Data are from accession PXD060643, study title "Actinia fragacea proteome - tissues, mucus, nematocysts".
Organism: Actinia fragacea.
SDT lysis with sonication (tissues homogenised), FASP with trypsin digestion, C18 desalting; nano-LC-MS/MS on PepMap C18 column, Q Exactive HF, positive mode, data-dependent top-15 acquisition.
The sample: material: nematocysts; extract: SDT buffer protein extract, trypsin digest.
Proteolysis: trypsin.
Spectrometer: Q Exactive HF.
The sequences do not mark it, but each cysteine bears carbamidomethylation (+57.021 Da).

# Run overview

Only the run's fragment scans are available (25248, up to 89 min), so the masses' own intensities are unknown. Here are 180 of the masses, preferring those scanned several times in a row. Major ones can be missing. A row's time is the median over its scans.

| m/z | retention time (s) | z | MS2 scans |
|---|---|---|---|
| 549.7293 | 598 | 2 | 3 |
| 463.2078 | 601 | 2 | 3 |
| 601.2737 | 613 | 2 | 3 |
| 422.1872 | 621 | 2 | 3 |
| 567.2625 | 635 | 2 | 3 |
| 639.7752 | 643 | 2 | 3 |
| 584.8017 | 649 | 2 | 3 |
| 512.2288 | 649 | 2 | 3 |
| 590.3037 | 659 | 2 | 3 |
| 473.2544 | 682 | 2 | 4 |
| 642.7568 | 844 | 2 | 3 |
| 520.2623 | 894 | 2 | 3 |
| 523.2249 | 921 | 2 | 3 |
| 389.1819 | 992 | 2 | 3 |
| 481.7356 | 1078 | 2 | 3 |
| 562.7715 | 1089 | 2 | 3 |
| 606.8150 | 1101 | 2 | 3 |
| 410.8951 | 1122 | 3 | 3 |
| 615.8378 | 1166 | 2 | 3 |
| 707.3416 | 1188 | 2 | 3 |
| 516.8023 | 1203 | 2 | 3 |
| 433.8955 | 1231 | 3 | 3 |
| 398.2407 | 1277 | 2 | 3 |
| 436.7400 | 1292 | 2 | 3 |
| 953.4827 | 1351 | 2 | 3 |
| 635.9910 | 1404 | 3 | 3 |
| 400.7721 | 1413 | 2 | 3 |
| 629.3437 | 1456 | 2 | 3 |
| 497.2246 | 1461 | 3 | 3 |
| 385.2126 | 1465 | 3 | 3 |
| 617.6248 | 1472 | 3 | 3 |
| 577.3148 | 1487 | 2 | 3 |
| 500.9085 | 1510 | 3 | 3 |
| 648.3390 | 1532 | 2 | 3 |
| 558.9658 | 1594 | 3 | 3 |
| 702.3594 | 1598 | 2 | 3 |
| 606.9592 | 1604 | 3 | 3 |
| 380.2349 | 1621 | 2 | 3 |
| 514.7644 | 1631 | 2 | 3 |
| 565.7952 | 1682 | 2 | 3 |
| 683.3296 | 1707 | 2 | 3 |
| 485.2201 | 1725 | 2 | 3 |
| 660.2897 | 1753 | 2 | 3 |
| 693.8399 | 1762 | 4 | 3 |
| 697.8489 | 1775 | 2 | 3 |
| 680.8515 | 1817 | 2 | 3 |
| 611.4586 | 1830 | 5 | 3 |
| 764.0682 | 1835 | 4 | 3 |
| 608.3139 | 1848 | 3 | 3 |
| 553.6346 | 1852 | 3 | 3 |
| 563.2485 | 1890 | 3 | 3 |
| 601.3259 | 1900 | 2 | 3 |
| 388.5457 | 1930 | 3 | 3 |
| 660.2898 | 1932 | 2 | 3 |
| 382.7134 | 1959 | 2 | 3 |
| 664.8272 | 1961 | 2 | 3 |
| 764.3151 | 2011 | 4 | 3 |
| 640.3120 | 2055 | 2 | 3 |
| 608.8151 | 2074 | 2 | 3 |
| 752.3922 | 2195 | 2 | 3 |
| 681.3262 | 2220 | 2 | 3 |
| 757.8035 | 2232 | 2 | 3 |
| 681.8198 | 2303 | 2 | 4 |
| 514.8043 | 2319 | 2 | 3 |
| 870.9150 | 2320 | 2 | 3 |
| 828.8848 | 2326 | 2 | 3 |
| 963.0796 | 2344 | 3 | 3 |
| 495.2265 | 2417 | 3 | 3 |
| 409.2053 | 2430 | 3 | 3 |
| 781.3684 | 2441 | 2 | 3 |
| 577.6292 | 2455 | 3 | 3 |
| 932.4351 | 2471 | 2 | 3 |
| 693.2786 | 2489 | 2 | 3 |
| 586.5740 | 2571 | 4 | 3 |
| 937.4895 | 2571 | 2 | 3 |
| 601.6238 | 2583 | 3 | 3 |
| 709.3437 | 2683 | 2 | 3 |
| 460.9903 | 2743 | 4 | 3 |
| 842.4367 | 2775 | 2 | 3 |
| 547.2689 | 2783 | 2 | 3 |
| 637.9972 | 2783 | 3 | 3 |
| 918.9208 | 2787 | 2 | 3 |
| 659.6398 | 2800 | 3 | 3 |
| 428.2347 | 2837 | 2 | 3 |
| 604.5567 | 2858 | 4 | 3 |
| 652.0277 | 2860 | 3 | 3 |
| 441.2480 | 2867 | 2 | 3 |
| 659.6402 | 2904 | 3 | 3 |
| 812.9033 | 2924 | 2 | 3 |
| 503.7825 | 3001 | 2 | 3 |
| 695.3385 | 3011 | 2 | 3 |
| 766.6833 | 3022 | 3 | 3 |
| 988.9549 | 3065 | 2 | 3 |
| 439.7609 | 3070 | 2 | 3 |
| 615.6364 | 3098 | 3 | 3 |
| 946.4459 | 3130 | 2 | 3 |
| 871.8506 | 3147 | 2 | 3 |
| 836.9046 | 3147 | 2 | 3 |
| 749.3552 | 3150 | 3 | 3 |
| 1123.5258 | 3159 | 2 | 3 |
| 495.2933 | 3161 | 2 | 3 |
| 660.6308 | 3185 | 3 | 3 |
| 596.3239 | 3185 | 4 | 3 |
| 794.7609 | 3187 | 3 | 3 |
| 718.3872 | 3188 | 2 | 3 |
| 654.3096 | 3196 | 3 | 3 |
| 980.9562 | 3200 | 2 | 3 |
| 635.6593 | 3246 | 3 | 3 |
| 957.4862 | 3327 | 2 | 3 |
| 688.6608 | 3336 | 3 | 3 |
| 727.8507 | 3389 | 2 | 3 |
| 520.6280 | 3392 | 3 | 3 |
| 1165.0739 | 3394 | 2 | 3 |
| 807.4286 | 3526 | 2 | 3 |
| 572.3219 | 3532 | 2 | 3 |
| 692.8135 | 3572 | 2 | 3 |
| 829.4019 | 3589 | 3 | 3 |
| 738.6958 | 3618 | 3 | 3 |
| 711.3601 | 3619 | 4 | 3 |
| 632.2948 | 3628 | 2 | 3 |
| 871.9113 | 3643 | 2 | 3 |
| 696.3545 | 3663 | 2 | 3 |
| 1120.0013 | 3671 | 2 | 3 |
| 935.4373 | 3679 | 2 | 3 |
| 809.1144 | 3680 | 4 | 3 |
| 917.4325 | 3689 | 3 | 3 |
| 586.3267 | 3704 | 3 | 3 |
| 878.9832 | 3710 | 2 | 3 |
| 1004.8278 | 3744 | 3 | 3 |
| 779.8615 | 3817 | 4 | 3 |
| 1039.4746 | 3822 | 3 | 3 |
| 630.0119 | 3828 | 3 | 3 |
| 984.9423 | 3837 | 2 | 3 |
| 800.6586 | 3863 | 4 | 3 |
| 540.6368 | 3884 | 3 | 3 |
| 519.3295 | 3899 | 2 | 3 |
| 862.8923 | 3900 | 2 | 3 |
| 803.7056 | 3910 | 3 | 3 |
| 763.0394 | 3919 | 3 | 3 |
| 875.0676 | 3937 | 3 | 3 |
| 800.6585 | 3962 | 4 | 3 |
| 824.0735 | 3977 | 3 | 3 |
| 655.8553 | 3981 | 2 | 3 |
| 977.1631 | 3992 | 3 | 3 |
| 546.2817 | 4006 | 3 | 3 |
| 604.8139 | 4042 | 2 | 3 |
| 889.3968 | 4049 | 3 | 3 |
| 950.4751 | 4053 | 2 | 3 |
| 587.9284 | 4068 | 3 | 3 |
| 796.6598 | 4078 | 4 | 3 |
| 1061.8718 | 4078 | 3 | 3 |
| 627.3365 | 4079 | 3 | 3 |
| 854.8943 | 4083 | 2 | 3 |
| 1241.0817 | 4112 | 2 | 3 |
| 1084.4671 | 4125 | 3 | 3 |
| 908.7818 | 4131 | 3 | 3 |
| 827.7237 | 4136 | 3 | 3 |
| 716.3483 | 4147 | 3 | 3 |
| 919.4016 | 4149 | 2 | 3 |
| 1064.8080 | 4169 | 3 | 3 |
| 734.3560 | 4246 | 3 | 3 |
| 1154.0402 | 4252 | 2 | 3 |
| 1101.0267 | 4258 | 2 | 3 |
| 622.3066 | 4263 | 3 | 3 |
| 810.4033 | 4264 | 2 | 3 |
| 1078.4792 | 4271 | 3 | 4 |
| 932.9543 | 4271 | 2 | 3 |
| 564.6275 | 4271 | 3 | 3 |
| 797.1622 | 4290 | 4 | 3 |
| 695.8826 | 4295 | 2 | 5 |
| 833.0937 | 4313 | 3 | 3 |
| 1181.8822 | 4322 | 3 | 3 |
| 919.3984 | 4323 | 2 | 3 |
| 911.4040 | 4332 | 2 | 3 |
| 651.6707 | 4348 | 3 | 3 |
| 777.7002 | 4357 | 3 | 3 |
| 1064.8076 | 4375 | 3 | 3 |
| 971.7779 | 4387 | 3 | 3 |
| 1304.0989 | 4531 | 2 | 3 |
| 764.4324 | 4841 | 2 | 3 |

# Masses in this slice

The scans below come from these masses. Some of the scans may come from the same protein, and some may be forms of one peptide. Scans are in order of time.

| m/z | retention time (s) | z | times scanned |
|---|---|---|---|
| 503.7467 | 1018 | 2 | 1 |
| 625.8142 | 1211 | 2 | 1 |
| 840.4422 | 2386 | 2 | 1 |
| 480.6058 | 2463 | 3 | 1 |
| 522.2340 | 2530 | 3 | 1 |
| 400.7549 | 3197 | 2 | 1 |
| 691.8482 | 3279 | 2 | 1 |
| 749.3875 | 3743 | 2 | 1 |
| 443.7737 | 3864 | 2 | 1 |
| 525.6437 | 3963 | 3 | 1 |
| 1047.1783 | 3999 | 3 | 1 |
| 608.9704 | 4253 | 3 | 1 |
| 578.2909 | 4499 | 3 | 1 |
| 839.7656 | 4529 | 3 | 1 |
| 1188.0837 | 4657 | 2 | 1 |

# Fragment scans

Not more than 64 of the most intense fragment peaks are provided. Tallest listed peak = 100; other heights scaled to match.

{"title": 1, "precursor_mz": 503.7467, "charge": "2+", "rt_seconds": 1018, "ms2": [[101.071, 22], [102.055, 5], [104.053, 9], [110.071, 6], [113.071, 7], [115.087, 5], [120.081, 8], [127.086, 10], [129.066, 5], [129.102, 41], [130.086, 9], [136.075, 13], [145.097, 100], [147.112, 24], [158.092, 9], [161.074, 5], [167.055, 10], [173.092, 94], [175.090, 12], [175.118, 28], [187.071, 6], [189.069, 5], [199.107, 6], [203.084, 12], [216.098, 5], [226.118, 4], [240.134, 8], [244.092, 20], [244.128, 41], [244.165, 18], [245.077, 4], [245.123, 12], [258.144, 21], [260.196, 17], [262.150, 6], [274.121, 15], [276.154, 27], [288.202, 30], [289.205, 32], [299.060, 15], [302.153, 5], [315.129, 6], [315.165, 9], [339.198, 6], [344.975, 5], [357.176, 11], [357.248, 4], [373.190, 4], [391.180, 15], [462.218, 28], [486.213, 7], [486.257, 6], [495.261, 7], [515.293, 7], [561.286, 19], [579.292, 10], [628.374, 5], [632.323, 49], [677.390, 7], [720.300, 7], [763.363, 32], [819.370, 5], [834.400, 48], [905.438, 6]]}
Identified fragments: 147.112 -> y1, 276.154 -> y2, 391.180 -> y3, 462.218 -> y4, 561.286 -> y5, 632.323 -> y6, 763.363 -> y7, 834.400 -> y8, 905.438 -> y9, 173.092 -> b2, 244.128 -> b3, 129.102 -> y1-H2O, 130.086 -> y1-NH3, 258.144 -> y2-H2O, 226.118 -> b3-H2O, 145.097 -> a2, 175.090 -> internal AM-CO, 187.071 -> internal AD, 203.084 -> internal AM, 245.077 -> internal DE, 274.121 -> internal AAM, 302.153 -> internal MAV, 357.176 -> internal AVAD, 373.190 -> internal AMAV, 102.055 -> imm(E), 104.053 -> imm(M)
Best candidate: TAAMAVADEK - 99%
From: peptidylprolyl isomerase (LOC116303842, A0A6P8ISL5, Actinia tenebrosa)

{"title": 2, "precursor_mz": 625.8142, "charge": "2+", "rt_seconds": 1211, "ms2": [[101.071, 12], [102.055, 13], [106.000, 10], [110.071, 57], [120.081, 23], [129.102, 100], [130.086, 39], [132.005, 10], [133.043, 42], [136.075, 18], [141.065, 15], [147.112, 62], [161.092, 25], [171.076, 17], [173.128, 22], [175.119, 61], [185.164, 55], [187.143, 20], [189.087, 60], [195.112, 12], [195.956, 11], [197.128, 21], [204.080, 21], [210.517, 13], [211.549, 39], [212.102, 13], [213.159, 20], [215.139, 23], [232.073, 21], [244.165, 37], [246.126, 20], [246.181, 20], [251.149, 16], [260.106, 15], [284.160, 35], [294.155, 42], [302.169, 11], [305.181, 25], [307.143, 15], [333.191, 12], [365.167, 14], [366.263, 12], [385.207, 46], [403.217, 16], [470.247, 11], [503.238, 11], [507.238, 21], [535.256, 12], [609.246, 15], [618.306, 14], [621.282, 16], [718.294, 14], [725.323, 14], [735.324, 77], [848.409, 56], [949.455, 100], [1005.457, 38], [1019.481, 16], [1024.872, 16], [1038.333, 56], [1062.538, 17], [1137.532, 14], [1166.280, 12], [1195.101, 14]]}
Identified fragments: 147.112 -> y1, 305.181 -> y3, 507.238 -> y5, 621.282 -> y6, 735.324 -> y7, 848.409 -> y8, 949.455 -> y9, 1062.538 -> y10, 189.087 -> b2, 302.169 -> b3, 403.217 -> b4, 129.102 -> y1-H2O, 130.086 -> y1-NH3, 718.294 -> y7-NH3, 171.076 -> b2-H2O, 284.160 -> b3-H2O, 385.207 -> b4-H2O, 161.092 -> a2
Best candidate: TSITINNSDTGK - 99%
From: Fibronectin type-III domain-containing protein 3A-like (LOC116297144, A0A6P8I0V7, Actinia tenebrosa)

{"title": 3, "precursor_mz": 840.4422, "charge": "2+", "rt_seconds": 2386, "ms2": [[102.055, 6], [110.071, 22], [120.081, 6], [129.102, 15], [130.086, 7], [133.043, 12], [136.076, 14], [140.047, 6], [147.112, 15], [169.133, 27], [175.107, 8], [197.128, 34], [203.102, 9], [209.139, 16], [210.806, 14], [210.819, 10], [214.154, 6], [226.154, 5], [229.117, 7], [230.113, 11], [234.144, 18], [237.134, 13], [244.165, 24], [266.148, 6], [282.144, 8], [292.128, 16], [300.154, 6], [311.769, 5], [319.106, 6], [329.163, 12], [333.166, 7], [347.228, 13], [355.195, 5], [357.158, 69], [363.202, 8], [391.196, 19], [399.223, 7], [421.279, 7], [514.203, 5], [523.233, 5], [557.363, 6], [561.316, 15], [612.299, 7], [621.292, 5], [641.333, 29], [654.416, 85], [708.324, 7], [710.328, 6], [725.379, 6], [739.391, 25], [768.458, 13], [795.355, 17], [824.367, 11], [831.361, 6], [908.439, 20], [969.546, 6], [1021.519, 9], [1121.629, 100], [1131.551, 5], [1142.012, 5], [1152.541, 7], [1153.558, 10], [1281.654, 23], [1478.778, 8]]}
Identified fragments: 147.112 -> y1, 234.144 -> y2, 347.228 -> y3, 557.363 -> y5, 654.416 -> y6, 768.458 -> y7, 1121.629 -> y11, 561.316 -> y11++, 1281.654 -> y12, 641.333 -> y12++, 739.391 -> y14++, 203.102 -> b2, 300.154 -> b3, 399.223 -> b4, 129.102 -> y1-H2O, 130.086 -> y1-NH3, 282.144 -> b3-H2O, 175.107 -> a2, 169.133 -> internal PV-CO, 197.128 -> internal PV, 357.158 -> internal PVC, 421.279 -> internal PPIL, 133.043 -> imm(C(cam))
Best candidate: TTPVCPGQANPPILSK - 99%
From: Fibronectin type-III domain-containing protein 3A-like (LOC116297144, A0A6P8I0V7, Actinia tenebrosa)

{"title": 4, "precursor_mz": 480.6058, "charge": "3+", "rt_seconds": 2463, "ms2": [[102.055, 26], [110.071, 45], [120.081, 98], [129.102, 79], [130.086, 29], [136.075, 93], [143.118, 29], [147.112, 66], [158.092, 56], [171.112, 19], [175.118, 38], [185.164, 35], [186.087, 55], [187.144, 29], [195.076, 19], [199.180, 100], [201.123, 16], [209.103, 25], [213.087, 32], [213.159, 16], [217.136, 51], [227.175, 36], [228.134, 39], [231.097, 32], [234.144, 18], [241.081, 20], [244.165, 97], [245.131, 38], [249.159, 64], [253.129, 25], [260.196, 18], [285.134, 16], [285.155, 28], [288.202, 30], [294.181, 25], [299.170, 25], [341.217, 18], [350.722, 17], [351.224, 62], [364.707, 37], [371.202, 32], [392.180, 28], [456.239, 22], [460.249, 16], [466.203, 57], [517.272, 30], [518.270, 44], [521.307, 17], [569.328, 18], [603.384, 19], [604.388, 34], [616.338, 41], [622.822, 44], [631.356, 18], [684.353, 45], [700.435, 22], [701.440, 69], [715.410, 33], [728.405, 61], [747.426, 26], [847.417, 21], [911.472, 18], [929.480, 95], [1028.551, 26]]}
Identified fragments: 147.112 -> y1, 234.144 -> y2, 371.202 -> y3, 518.270 -> y4, 631.356 -> y5, 728.405 -> y6, 364.707 -> y6++, 929.480 -> y9, 1028.551 -> y10, 227.175 -> b2, 341.217 -> b3, 129.102 -> y1-H2O, 130.086 -> y1-NH3, 911.472 -> y9-H2O, 456.239 -> y9-H2O++, 199.180 -> a2, 228.134 -> internal AVG, 285.155 -> internal NAV, 299.170 -> internal LNA, 110.071 -> imm(H), 120.081 -> imm(F)
Best candidate: ILNAVGGSPIFHSK - 99%
From: Uncharacterized protein LOC116294985 (LOC116294985, A0A6P8I0Y9, Actinia tenebrosa)

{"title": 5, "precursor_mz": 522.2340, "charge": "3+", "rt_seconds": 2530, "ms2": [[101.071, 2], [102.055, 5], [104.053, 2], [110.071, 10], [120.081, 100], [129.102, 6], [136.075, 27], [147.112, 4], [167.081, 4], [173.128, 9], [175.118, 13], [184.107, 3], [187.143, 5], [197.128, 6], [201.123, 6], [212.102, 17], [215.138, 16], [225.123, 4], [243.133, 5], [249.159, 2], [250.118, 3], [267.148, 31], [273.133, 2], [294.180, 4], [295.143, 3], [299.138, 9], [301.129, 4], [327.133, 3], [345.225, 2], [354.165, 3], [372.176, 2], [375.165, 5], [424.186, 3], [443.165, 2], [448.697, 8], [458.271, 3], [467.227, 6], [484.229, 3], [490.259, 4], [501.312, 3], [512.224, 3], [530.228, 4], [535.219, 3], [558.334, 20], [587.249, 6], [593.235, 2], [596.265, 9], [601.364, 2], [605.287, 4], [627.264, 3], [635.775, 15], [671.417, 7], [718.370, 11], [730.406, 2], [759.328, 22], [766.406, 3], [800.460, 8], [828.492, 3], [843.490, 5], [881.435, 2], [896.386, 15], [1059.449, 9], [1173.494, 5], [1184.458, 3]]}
Identified fragments: 175.118 -> y1, 467.227 -> y3, 596.265 -> y4, 759.328 -> y5, 896.386 -> y6, 448.697 -> y6++, 1059.449 -> y7, 530.228 -> y7++, 1173.494 -> y8, 587.249 -> y8++, 635.775 -> y9++, 424.186 -> y9+++, 295.143 -> b2, 627.264 -> y9-NH3++, 267.148 -> a2, 184.107 -> internal PN-CO, 212.102 -> internal PN, 273.133 -> internal YH-CO, 301.129 -> internal YH, 375.165 -> internal PNY, 512.224 -> internal PNYH, 593.235 -> internal YHYE, 102.055 -> imm(E), 110.071 -> imm(H), 120.081 -> imm(F), 136.075 -> imm(Y)
Best candidate: FFPNYHYEYER - 99%
From: Uncharacterized protein LOC116294985 (LOC116294985, A0A6P8I0Y9, Actinia tenebrosa)

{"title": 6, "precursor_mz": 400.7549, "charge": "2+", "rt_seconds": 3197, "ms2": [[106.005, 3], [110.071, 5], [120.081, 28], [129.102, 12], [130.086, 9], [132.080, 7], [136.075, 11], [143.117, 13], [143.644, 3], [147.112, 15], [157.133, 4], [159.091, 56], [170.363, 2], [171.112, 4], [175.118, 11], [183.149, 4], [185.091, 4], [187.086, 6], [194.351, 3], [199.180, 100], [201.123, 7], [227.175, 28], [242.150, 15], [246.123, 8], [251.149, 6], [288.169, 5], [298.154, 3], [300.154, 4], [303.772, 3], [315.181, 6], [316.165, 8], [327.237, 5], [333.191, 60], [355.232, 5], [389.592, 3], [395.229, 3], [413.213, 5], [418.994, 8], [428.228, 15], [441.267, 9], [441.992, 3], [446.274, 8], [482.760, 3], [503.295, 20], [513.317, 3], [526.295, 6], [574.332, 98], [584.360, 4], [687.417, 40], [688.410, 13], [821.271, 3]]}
Identified fragments: 147.112 -> y1, 333.191 -> y2, 446.274 -> y3, 503.295 -> y4, 574.332 -> y5, 687.417 -> y6, 227.175 -> b2, 355.232 -> b4, 129.102 -> y1-H2O, 130.086 -> y1-NH3, 315.181 -> y2-H2O, 316.165 -> y2-NH3, 199.180 -> a2, 327.237 -> a4, 143.117 -> internal GL-CO, 171.112 -> internal GL, 242.150 -> internal LAG, 428.228 -> internal AGLW, 159.091 -> imm(W)
Best candidate: LLAGLWK - 99%
From: Phospholipase D3-like (LOC116287953, A0A6P8H4Z5, Actinia tenebrosa)

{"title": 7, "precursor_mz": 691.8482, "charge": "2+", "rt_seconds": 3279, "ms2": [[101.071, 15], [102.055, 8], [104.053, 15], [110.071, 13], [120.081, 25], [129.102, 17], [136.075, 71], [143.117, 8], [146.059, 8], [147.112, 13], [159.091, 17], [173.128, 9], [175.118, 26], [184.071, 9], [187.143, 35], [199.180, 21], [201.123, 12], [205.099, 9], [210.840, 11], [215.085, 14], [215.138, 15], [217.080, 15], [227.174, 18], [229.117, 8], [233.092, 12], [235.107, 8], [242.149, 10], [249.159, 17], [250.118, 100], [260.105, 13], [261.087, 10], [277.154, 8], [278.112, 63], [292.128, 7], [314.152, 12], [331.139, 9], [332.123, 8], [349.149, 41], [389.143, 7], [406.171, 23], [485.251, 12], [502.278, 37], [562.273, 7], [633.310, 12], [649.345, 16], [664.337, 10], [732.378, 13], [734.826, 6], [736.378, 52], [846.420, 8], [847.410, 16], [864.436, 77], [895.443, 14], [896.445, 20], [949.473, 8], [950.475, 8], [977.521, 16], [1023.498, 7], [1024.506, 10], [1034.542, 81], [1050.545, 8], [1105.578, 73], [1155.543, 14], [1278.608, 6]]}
Identified fragments: 175.118 -> y1, 502.278 -> y4, 649.345 -> y5, 736.378 -> y6, 864.436 -> y7, 977.521 -> y8, 1034.542 -> y9, 1105.578 -> y10, 278.112 -> b2, 349.149 -> b3, 406.171 -> b4, 485.251 -> y4-NH3, 846.420 -> y7-H2O, 847.410 -> y7-NH3, 260.105 -> b2-H2O, 261.087 -> b2-NH3, 331.139 -> b3-H2O, 332.123 -> b3-NH3, 389.143 -> b4-NH3, 250.118 -> a2, 235.107 -> internal YA, 242.149 -> internal IQ, 292.128 -> internal YAG, 101.071 -> imm(Q), 104.053 -> imm(M), 120.081 -> imm(F), 136.075 -> imm(Y)
Best candidate: NYAGIQSFPVMR - 99%
From: Uncharacterized protein LOC116294985 (LOC116294985, A0A6P8I0Y9, Actinia tenebrosa)

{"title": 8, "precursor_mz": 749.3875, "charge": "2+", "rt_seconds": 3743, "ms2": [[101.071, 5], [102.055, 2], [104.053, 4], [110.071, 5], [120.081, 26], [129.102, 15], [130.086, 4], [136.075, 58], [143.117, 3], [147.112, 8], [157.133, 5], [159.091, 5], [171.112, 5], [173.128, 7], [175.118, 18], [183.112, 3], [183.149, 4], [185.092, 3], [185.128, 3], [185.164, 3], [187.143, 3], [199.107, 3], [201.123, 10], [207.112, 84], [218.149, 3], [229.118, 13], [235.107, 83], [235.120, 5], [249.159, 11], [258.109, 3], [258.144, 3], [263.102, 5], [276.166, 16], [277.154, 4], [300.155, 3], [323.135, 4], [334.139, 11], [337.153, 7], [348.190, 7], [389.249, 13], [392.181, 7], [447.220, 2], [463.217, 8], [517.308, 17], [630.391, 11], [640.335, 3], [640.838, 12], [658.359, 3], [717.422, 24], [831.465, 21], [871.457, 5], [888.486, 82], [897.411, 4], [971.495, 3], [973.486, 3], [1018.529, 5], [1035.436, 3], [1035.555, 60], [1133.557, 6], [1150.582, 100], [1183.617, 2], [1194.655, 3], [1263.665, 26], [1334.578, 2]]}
Identified fragments: 175.118 -> y1, 276.166 -> y2, 389.249 -> y3, 517.308 -> y4, 630.391 -> y5, 717.422 -> y6, 831.465 -> y7, 888.486 -> y8, 1035.555 -> y9, 1150.582 -> y10, 1263.665 -> y11, 235.107 -> b2, 348.190 -> b3, 463.217 -> b4, 871.457 -> y8-NH3, 1018.529 -> y9-NH3, 1133.557 -> y10-NH3, 207.112 -> a2, 173.128 -> internal SL-CO, 183.112 -> internal SL-H2O, 201.123 -> internal SL, 229.118 -> internal ID, 249.159 -> internal YI-CO, 263.102 -> internal DF, 277.154 -> internal YI, 392.181 -> internal YID, 101.071 -> imm(Q), 120.081 -> imm(F), 136.075 -> imm(Y)
Best candidate: AYIDFGNSLQITR - 99%
From: Uncharacterized protein LOC116294985 (LOC116294985, A0A6P8I0Y9, Actinia tenebrosa)

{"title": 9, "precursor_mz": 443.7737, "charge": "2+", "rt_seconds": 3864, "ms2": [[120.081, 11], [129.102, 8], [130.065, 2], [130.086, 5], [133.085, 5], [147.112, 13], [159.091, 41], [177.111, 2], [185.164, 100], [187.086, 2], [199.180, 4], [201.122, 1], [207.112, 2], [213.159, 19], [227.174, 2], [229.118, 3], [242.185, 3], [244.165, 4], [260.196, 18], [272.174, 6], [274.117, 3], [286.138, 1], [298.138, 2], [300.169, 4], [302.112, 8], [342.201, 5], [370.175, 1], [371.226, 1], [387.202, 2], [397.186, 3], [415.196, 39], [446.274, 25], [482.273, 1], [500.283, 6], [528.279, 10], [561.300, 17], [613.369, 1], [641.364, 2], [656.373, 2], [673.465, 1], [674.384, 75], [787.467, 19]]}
Identified fragments: 147.112 -> y1, 260.196 -> y2, 446.274 -> y3, 561.300 -> y4, 674.384 -> y5, 787.467 -> y6, 213.159 -> b2, 129.102 -> y1-H2O, 130.086 -> y1-NH3, 242.185 -> y2-H2O, 656.373 -> y5-H2O, 185.164 -> a2, 199.180 -> internal IL-CO, 201.122 -> internal LD-CO, 227.174 -> internal IL, 229.118 -> internal LD, 272.174 -> internal WL-CO, 274.117 -> internal DW-CO, 300.169 -> internal WL, 302.112 -> internal DW, 342.201 -> internal ILD, 415.196 -> internal LDW, 528.279 -> internal ILDW, 159.091 -> imm(W)
Best candidate: VILDWLK - 98%
From: Uncharacterized protein LOC116294985 (LOC116294985, A0A6P8I0Y9, Actinia tenebrosa)

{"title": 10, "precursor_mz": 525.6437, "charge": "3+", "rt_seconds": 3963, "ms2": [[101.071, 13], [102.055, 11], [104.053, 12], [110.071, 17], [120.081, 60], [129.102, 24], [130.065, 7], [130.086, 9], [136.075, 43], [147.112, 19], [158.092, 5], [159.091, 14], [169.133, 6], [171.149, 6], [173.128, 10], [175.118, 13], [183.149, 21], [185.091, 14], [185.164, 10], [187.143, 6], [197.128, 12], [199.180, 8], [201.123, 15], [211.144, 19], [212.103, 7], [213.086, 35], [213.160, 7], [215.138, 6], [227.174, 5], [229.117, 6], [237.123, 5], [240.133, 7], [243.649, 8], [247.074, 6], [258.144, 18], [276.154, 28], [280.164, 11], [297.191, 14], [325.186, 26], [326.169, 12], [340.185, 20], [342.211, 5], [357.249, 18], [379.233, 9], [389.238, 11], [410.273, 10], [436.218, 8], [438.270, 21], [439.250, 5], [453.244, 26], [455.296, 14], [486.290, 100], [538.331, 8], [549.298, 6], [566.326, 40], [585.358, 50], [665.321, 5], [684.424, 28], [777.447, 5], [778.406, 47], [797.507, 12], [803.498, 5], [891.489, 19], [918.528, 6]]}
Identified fragments: 147.112 -> y1, 276.154 -> y2, 389.238 -> y3, 486.290 -> y4, 243.649 -> y4++, 585.358 -> y5, 684.424 -> y6, 797.507 -> y7, 211.144 -> b2, 325.186 -> b4, 438.270 -> b5, 566.326 -> b6, 778.406 -> b8, 891.489 -> b9, 129.102 -> y1-H2O, 130.086 -> y1-NH3, 258.144 -> y2-H2O, 549.298 -> b6-NH3, 183.149 -> a2, 297.191 -> a4, 410.273 -> a5, 538.331 -> a6, 169.133 -> internal VP-CO, 185.091 -> internal PD-CO, 185.164 -> internal LV-CO, 197.128 -> internal VP, 201.123 -> internal DL-CO, 212.103 -> internal PGG, 213.086 -> internal PD, 213.160 -> internal LV, 229.117 -> internal DL, 326.169 -> internal PDL, 340.185 -> internal PIE, 439.250 -> internal VPIE, 453.244 -> internal PGGIQ, 101.071 -> imm(Q), 102.055 -> imm(E)
Best candidate: LPGGIQPDLVVPIEK - 99%
From: Uncharacterized protein LOC116294985 (LOC116294985, A0A6P8I0Y9, Actinia tenebrosa)

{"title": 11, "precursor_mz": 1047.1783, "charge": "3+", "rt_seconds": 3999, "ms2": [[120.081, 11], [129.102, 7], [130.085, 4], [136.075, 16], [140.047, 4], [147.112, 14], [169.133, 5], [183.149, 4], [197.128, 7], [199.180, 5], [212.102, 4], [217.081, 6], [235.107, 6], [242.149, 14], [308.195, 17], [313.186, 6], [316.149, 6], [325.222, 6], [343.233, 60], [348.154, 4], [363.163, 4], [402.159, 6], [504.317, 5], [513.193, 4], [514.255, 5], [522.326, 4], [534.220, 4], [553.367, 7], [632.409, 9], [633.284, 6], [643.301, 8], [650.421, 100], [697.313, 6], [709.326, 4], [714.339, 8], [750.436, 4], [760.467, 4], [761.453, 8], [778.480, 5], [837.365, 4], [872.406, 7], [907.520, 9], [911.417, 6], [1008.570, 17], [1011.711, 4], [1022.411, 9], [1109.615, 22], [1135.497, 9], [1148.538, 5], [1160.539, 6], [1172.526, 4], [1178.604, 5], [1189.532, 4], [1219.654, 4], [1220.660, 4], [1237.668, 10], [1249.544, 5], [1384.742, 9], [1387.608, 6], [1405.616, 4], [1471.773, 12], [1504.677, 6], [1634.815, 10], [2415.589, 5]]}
Identified fragments: 147.112 -> y1, 343.233 -> y3, 553.367 -> y5, 650.421 -> y6, 778.480 -> y7, 907.520 -> y8, 1008.570 -> y9, 1109.615 -> y10, 1237.668 -> y11, 1384.742 -> y12, 1471.773 -> y13, 242.149 -> b2, 313.186 -> b3, 514.255 -> b5, 643.301 -> b6, 714.339 -> b7, 872.406 -> b9, 1189.532 -> b12, 1405.616 -> b14, 1504.677 -> b15, 129.102 -> y1-H2O, 130.085 -> y1-NH3, 325.222 -> y3-H2O, 761.453 -> y7-NH3, 1219.654 -> y11-H2O, 1220.660 -> y11-NH3, 697.313 -> b7-NH3, 911.417 -> b10-H2O, 1172.526 -> b12-NH3, 1387.608 -> b14-H2O, 169.133 -> internal PV-CO, 197.128 -> internal PV, 217.081 -> internal SE, 235.107 -> internal SF, 308.195 -> internal PPL, 316.149 -> internal SEV, 348.154 -> internal PYS, 363.163 -> internal SFQ, 402.159 -> internal ASNE, 504.317 -> internal PPLPV, 120.081 -> imm(F), 136.075 -> imm(Y)
Best candidate: IQASNEAGTGPYSEVYSFQTTEQPPLPVK as its M+1 isotope - 99%
From: Fibronectin type-III domain-containing protein 3A-like (LOC116297144, A0A6P8I0V7, Actinia tenebrosa)

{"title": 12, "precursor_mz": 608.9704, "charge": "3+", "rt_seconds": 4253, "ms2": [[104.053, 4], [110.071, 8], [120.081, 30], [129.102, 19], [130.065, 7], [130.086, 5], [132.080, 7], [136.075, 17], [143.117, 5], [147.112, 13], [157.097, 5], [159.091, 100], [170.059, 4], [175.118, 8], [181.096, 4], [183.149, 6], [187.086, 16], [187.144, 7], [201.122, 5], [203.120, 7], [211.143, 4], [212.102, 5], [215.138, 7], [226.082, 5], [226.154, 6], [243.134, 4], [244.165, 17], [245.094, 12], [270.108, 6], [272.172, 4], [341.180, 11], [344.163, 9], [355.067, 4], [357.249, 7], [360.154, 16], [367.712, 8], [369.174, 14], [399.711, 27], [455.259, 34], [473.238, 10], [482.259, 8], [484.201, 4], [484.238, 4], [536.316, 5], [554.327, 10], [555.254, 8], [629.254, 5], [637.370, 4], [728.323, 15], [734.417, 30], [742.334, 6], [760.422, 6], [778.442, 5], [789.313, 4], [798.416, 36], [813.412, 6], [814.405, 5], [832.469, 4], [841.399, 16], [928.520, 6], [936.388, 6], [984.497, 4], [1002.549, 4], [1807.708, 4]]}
Identified fragments: 147.112 -> y1, 244.165 -> y2, 455.259 -> y4, 554.327 -> y5, 798.416 -> y7, 399.711 -> y7++, 984.497 -> y8, 211.143 -> b2, 473.238 -> b4, 742.334 -> b7, 841.399 -> b8, 129.102 -> y1-H2O, 130.086 -> y1-NH3, 226.154 -> y2-H2O, 341.180 -> y3-NH3, 734.417 -> y7-CH4SO, 367.712 -> y7-CH4SO++, 484.238 -> y8-NH3++, 183.149 -> a2, 813.412 -> a8, 157.097 -> internal GV, 212.102 -> internal PN, 245.094 -> internal PM(+15.99), 270.108 -> internal PDG, 344.163 -> internal PM(+15.99)V, 360.154 -> internal PFD, 369.174 -> internal PDGV, 555.254 -> internal PDGVW, 629.254 -> internal PFDPDG, 104.053 -> imm(M), 120.081 -> imm(F), 159.091 -> imm(W)
Best candidate: IPFDPDGVWPM(+15.99)VPNPK - 99%
From: Uncharacterized protein LOC116294985 (LOC116294985, A0A6P8I0Y9, Actinia tenebrosa)

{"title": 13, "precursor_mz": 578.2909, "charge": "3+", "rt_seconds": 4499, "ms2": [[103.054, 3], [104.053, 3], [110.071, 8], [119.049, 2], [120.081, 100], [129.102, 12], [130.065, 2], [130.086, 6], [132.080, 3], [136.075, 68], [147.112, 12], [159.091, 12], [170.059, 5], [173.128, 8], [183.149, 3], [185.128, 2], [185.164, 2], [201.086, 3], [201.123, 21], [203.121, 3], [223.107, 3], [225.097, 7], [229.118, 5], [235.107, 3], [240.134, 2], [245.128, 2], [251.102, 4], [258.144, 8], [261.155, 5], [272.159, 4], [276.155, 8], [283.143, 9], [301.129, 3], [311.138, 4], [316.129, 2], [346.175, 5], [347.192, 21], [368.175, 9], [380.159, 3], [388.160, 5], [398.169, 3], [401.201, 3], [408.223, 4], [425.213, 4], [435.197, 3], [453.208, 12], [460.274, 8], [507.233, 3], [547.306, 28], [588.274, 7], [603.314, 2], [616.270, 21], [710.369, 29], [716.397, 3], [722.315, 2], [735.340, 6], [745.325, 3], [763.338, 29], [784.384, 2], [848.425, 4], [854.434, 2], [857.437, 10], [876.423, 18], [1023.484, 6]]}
Identified fragments: 147.112 -> y1, 276.155 -> y2, 347.192 -> y3, 460.274 -> y4, 547.306 -> y5, 710.369 -> y6, 857.437 -> y7, 229.118 -> b2, 453.208 -> b4, 616.270 -> b5, 763.338 -> b6, 876.423 -> b7, 1023.484 -> b8, 129.102 -> y1-H2O, 130.086 -> y1-NH3, 258.144 -> y2-H2O, 435.197 -> b4-H2O, 745.325 -> b6-H2O, 201.123 -> a2, 425.213 -> a4, 588.274 -> a5, 735.340 -> a6, 848.425 -> a7, 185.128 -> internal IA, 201.086 -> internal AE, 223.107 -> internal YS-CO, 225.097 -> internal SH, 251.102 -> internal YS, 272.159 -> internal SIA, 283.143 -> internal YF-CO, 301.129 -> internal HY, 311.138 -> internal YF, 380.159 -> internal FYS-H2O, 388.160 -> internal SHY, 398.169 -> internal FYS, 401.201 -> internal SIAE, 110.071 -> imm(H), 120.081 -> imm(F), 136.075 -> imm(Y)
Best candidate: DLSHYFLFYSIAEK - 99%
From: Uncharacterized protein LOC116294985 (LOC116294985, A0A6P8I0Y9, Actinia tenebrosa)

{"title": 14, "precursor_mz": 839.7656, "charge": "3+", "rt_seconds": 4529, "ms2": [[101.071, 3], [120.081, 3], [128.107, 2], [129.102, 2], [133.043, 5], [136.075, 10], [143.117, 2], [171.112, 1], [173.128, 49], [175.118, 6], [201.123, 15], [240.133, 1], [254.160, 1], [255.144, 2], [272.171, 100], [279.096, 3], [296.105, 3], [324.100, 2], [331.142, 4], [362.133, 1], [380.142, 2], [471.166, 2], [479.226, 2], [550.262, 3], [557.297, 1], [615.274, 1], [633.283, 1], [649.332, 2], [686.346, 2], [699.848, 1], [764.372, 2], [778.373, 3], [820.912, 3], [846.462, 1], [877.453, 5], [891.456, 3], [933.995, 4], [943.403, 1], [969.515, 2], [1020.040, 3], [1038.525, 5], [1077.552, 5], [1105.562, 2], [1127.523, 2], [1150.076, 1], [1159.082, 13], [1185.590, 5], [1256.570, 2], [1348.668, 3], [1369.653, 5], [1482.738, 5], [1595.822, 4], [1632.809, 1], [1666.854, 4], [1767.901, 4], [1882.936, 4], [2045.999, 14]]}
Identified fragments: none
Best candidate: none found

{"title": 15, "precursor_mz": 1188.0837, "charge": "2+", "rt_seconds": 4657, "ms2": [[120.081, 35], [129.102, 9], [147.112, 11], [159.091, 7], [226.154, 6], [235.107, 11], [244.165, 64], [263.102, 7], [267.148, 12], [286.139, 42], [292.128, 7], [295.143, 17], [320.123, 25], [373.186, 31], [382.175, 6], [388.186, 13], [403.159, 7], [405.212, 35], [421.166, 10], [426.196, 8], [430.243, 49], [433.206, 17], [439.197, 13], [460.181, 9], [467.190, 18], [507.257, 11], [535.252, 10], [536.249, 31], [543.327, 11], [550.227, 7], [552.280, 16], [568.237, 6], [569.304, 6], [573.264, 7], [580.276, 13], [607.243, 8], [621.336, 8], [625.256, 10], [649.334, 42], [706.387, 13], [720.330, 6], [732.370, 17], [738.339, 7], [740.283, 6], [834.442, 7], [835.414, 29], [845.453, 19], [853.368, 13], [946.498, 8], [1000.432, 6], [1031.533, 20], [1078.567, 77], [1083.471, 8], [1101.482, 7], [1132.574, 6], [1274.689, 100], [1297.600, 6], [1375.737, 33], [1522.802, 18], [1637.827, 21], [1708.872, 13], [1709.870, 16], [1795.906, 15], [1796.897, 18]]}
Identified fragments: 147.112 -> y1, 244.165 -> y2, 430.243 -> y3, 543.327 -> y4, 706.387 -> y5, 834.442 -> y6, 1078.567 -> y8, 1274.689 -> y10, 1375.737 -> y11, 1522.802 -> y12, 1637.827 -> y13, 1708.872 -> y14, 1795.906 -> y15, 286.139 -> b3, 433.206 -> b4, 580.276 -> b5, 738.339 -> b7, 853.368 -> b8, 1000.432 -> b9, 1101.482 -> b10, 1297.600 -> b12, 129.102 -> y1-H2O, 226.154 -> y2-H2O, 720.330 -> b7-H2O, 1083.471 -> b10-H2O, 405.212 -> a4, 552.280 -> a5, 235.107 -> internal FS, 263.102 -> internal DF, 267.148 -> internal FF-CO, 292.128 -> internal QY, 295.143 -> internal FF, 320.123 -> internal GDF, 373.186 -> internal PFQ, 382.175 -> internal FFS, 439.197 -> internal FQY, 467.190 -> internal GDFF, 536.249 -> internal PFQY, 569.304 -> internal PVPFQ, 649.334 -> internal PFQYI, 732.370 -> internal PVPFQY, 835.414 -> internal PFQYIW, 120.081 -> imm(F), 159.091 -> imm(W), 1709.870 -> y14 isotope, 1796.897 -> y15 isotope
Best candidate: IGDFFSADFTPVPFQYIWPK - 90%
From: Uncharacterized protein LOC116294985 (LOC116294985, A0A6P8I0Y9, Actinia tenebrosa)

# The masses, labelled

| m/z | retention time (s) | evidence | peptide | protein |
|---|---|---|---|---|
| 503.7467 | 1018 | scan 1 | TAAMAVADEK | peptidylprolyl isomerase (A0A6P8ISL5) |
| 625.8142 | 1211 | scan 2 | TSITINNSDTGK | Fibronectin type-III domain-containing protein 3A-like (A0A6P8I0V7) |
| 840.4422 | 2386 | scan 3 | TTPVCPGQANPPILSK | Fibronectin type-III domain-containing protein 3A-like (A0A6P8I0V7) |
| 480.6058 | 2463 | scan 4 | ILNAVGGSPIFHSK | Uncharacterized protein LOC116294985 (A0A6P8I0Y9) |
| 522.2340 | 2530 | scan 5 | FFPNYHYEYER | Uncharacterized protein LOC116294985 (A0A6P8I0Y9) |
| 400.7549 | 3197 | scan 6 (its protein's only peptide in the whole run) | LLAGLWK | Phospholipase D3-like (A0A6P8H4Z5) (rests on one peptide) |
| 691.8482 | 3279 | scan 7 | NYAGIQSFPVMR | Uncharacterized protein LOC116294985 (A0A6P8I0Y9) |
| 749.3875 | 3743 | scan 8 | AYIDFGNSLQITR | Uncharacterized protein LOC116294985 (A0A6P8I0Y9) |
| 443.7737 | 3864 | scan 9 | VILDWLK | Uncharacterized protein LOC116294985 (A0A6P8I0Y9) |
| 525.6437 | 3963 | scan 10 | LPGGIQPDLVVPIEK | Uncharacterized protein LOC116294985 (A0A6P8I0Y9) |
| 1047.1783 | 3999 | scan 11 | IQASNEAGTGPYSEVYSFQTTEQPPLPVK as its M+1 isotope | Fibronectin type-III domain-containing protein 3A-like (A0A6P8I0V7) |
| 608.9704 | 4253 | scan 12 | IPFDPDGVWPM(+15.99)VPNPK | Uncharacterized protein LOC116294985 (A0A6P8I0Y9) |
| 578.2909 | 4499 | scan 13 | DLSHYFLFYSIAEK | Uncharacterized protein LOC116294985 (A0A6P8I0Y9) |
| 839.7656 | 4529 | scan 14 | unknown | - |
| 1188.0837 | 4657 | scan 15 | IGDFFSADFTPVPFQYIWPK | Uncharacterized protein LOC116294985 (A0A6P8I0Y9) |

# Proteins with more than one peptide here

- Scans 2, 3 and 11: 3 peptides of Fibronectin type-III domain-containing protein 3A-like (LOC116297144, A0A6P8I0V7, Actinia tenebrosa). These scans cover residues 560-575, 933-961 and 1013-1024 of its 1124 residues.
- Scans 4, 5, 7, 8, 9, 10, 12, 13 and 15: 9 peptides of Uncharacterized protein LOC116294985 (LOC116294985, A0A6P8I0Y9, Actinia tenebrosa). These scans cover residues 176-195, 310-322, 371-382, 629-635, 707-720, 730-744, 852-862, 948-961 and 999-1014 of its 1095 residues.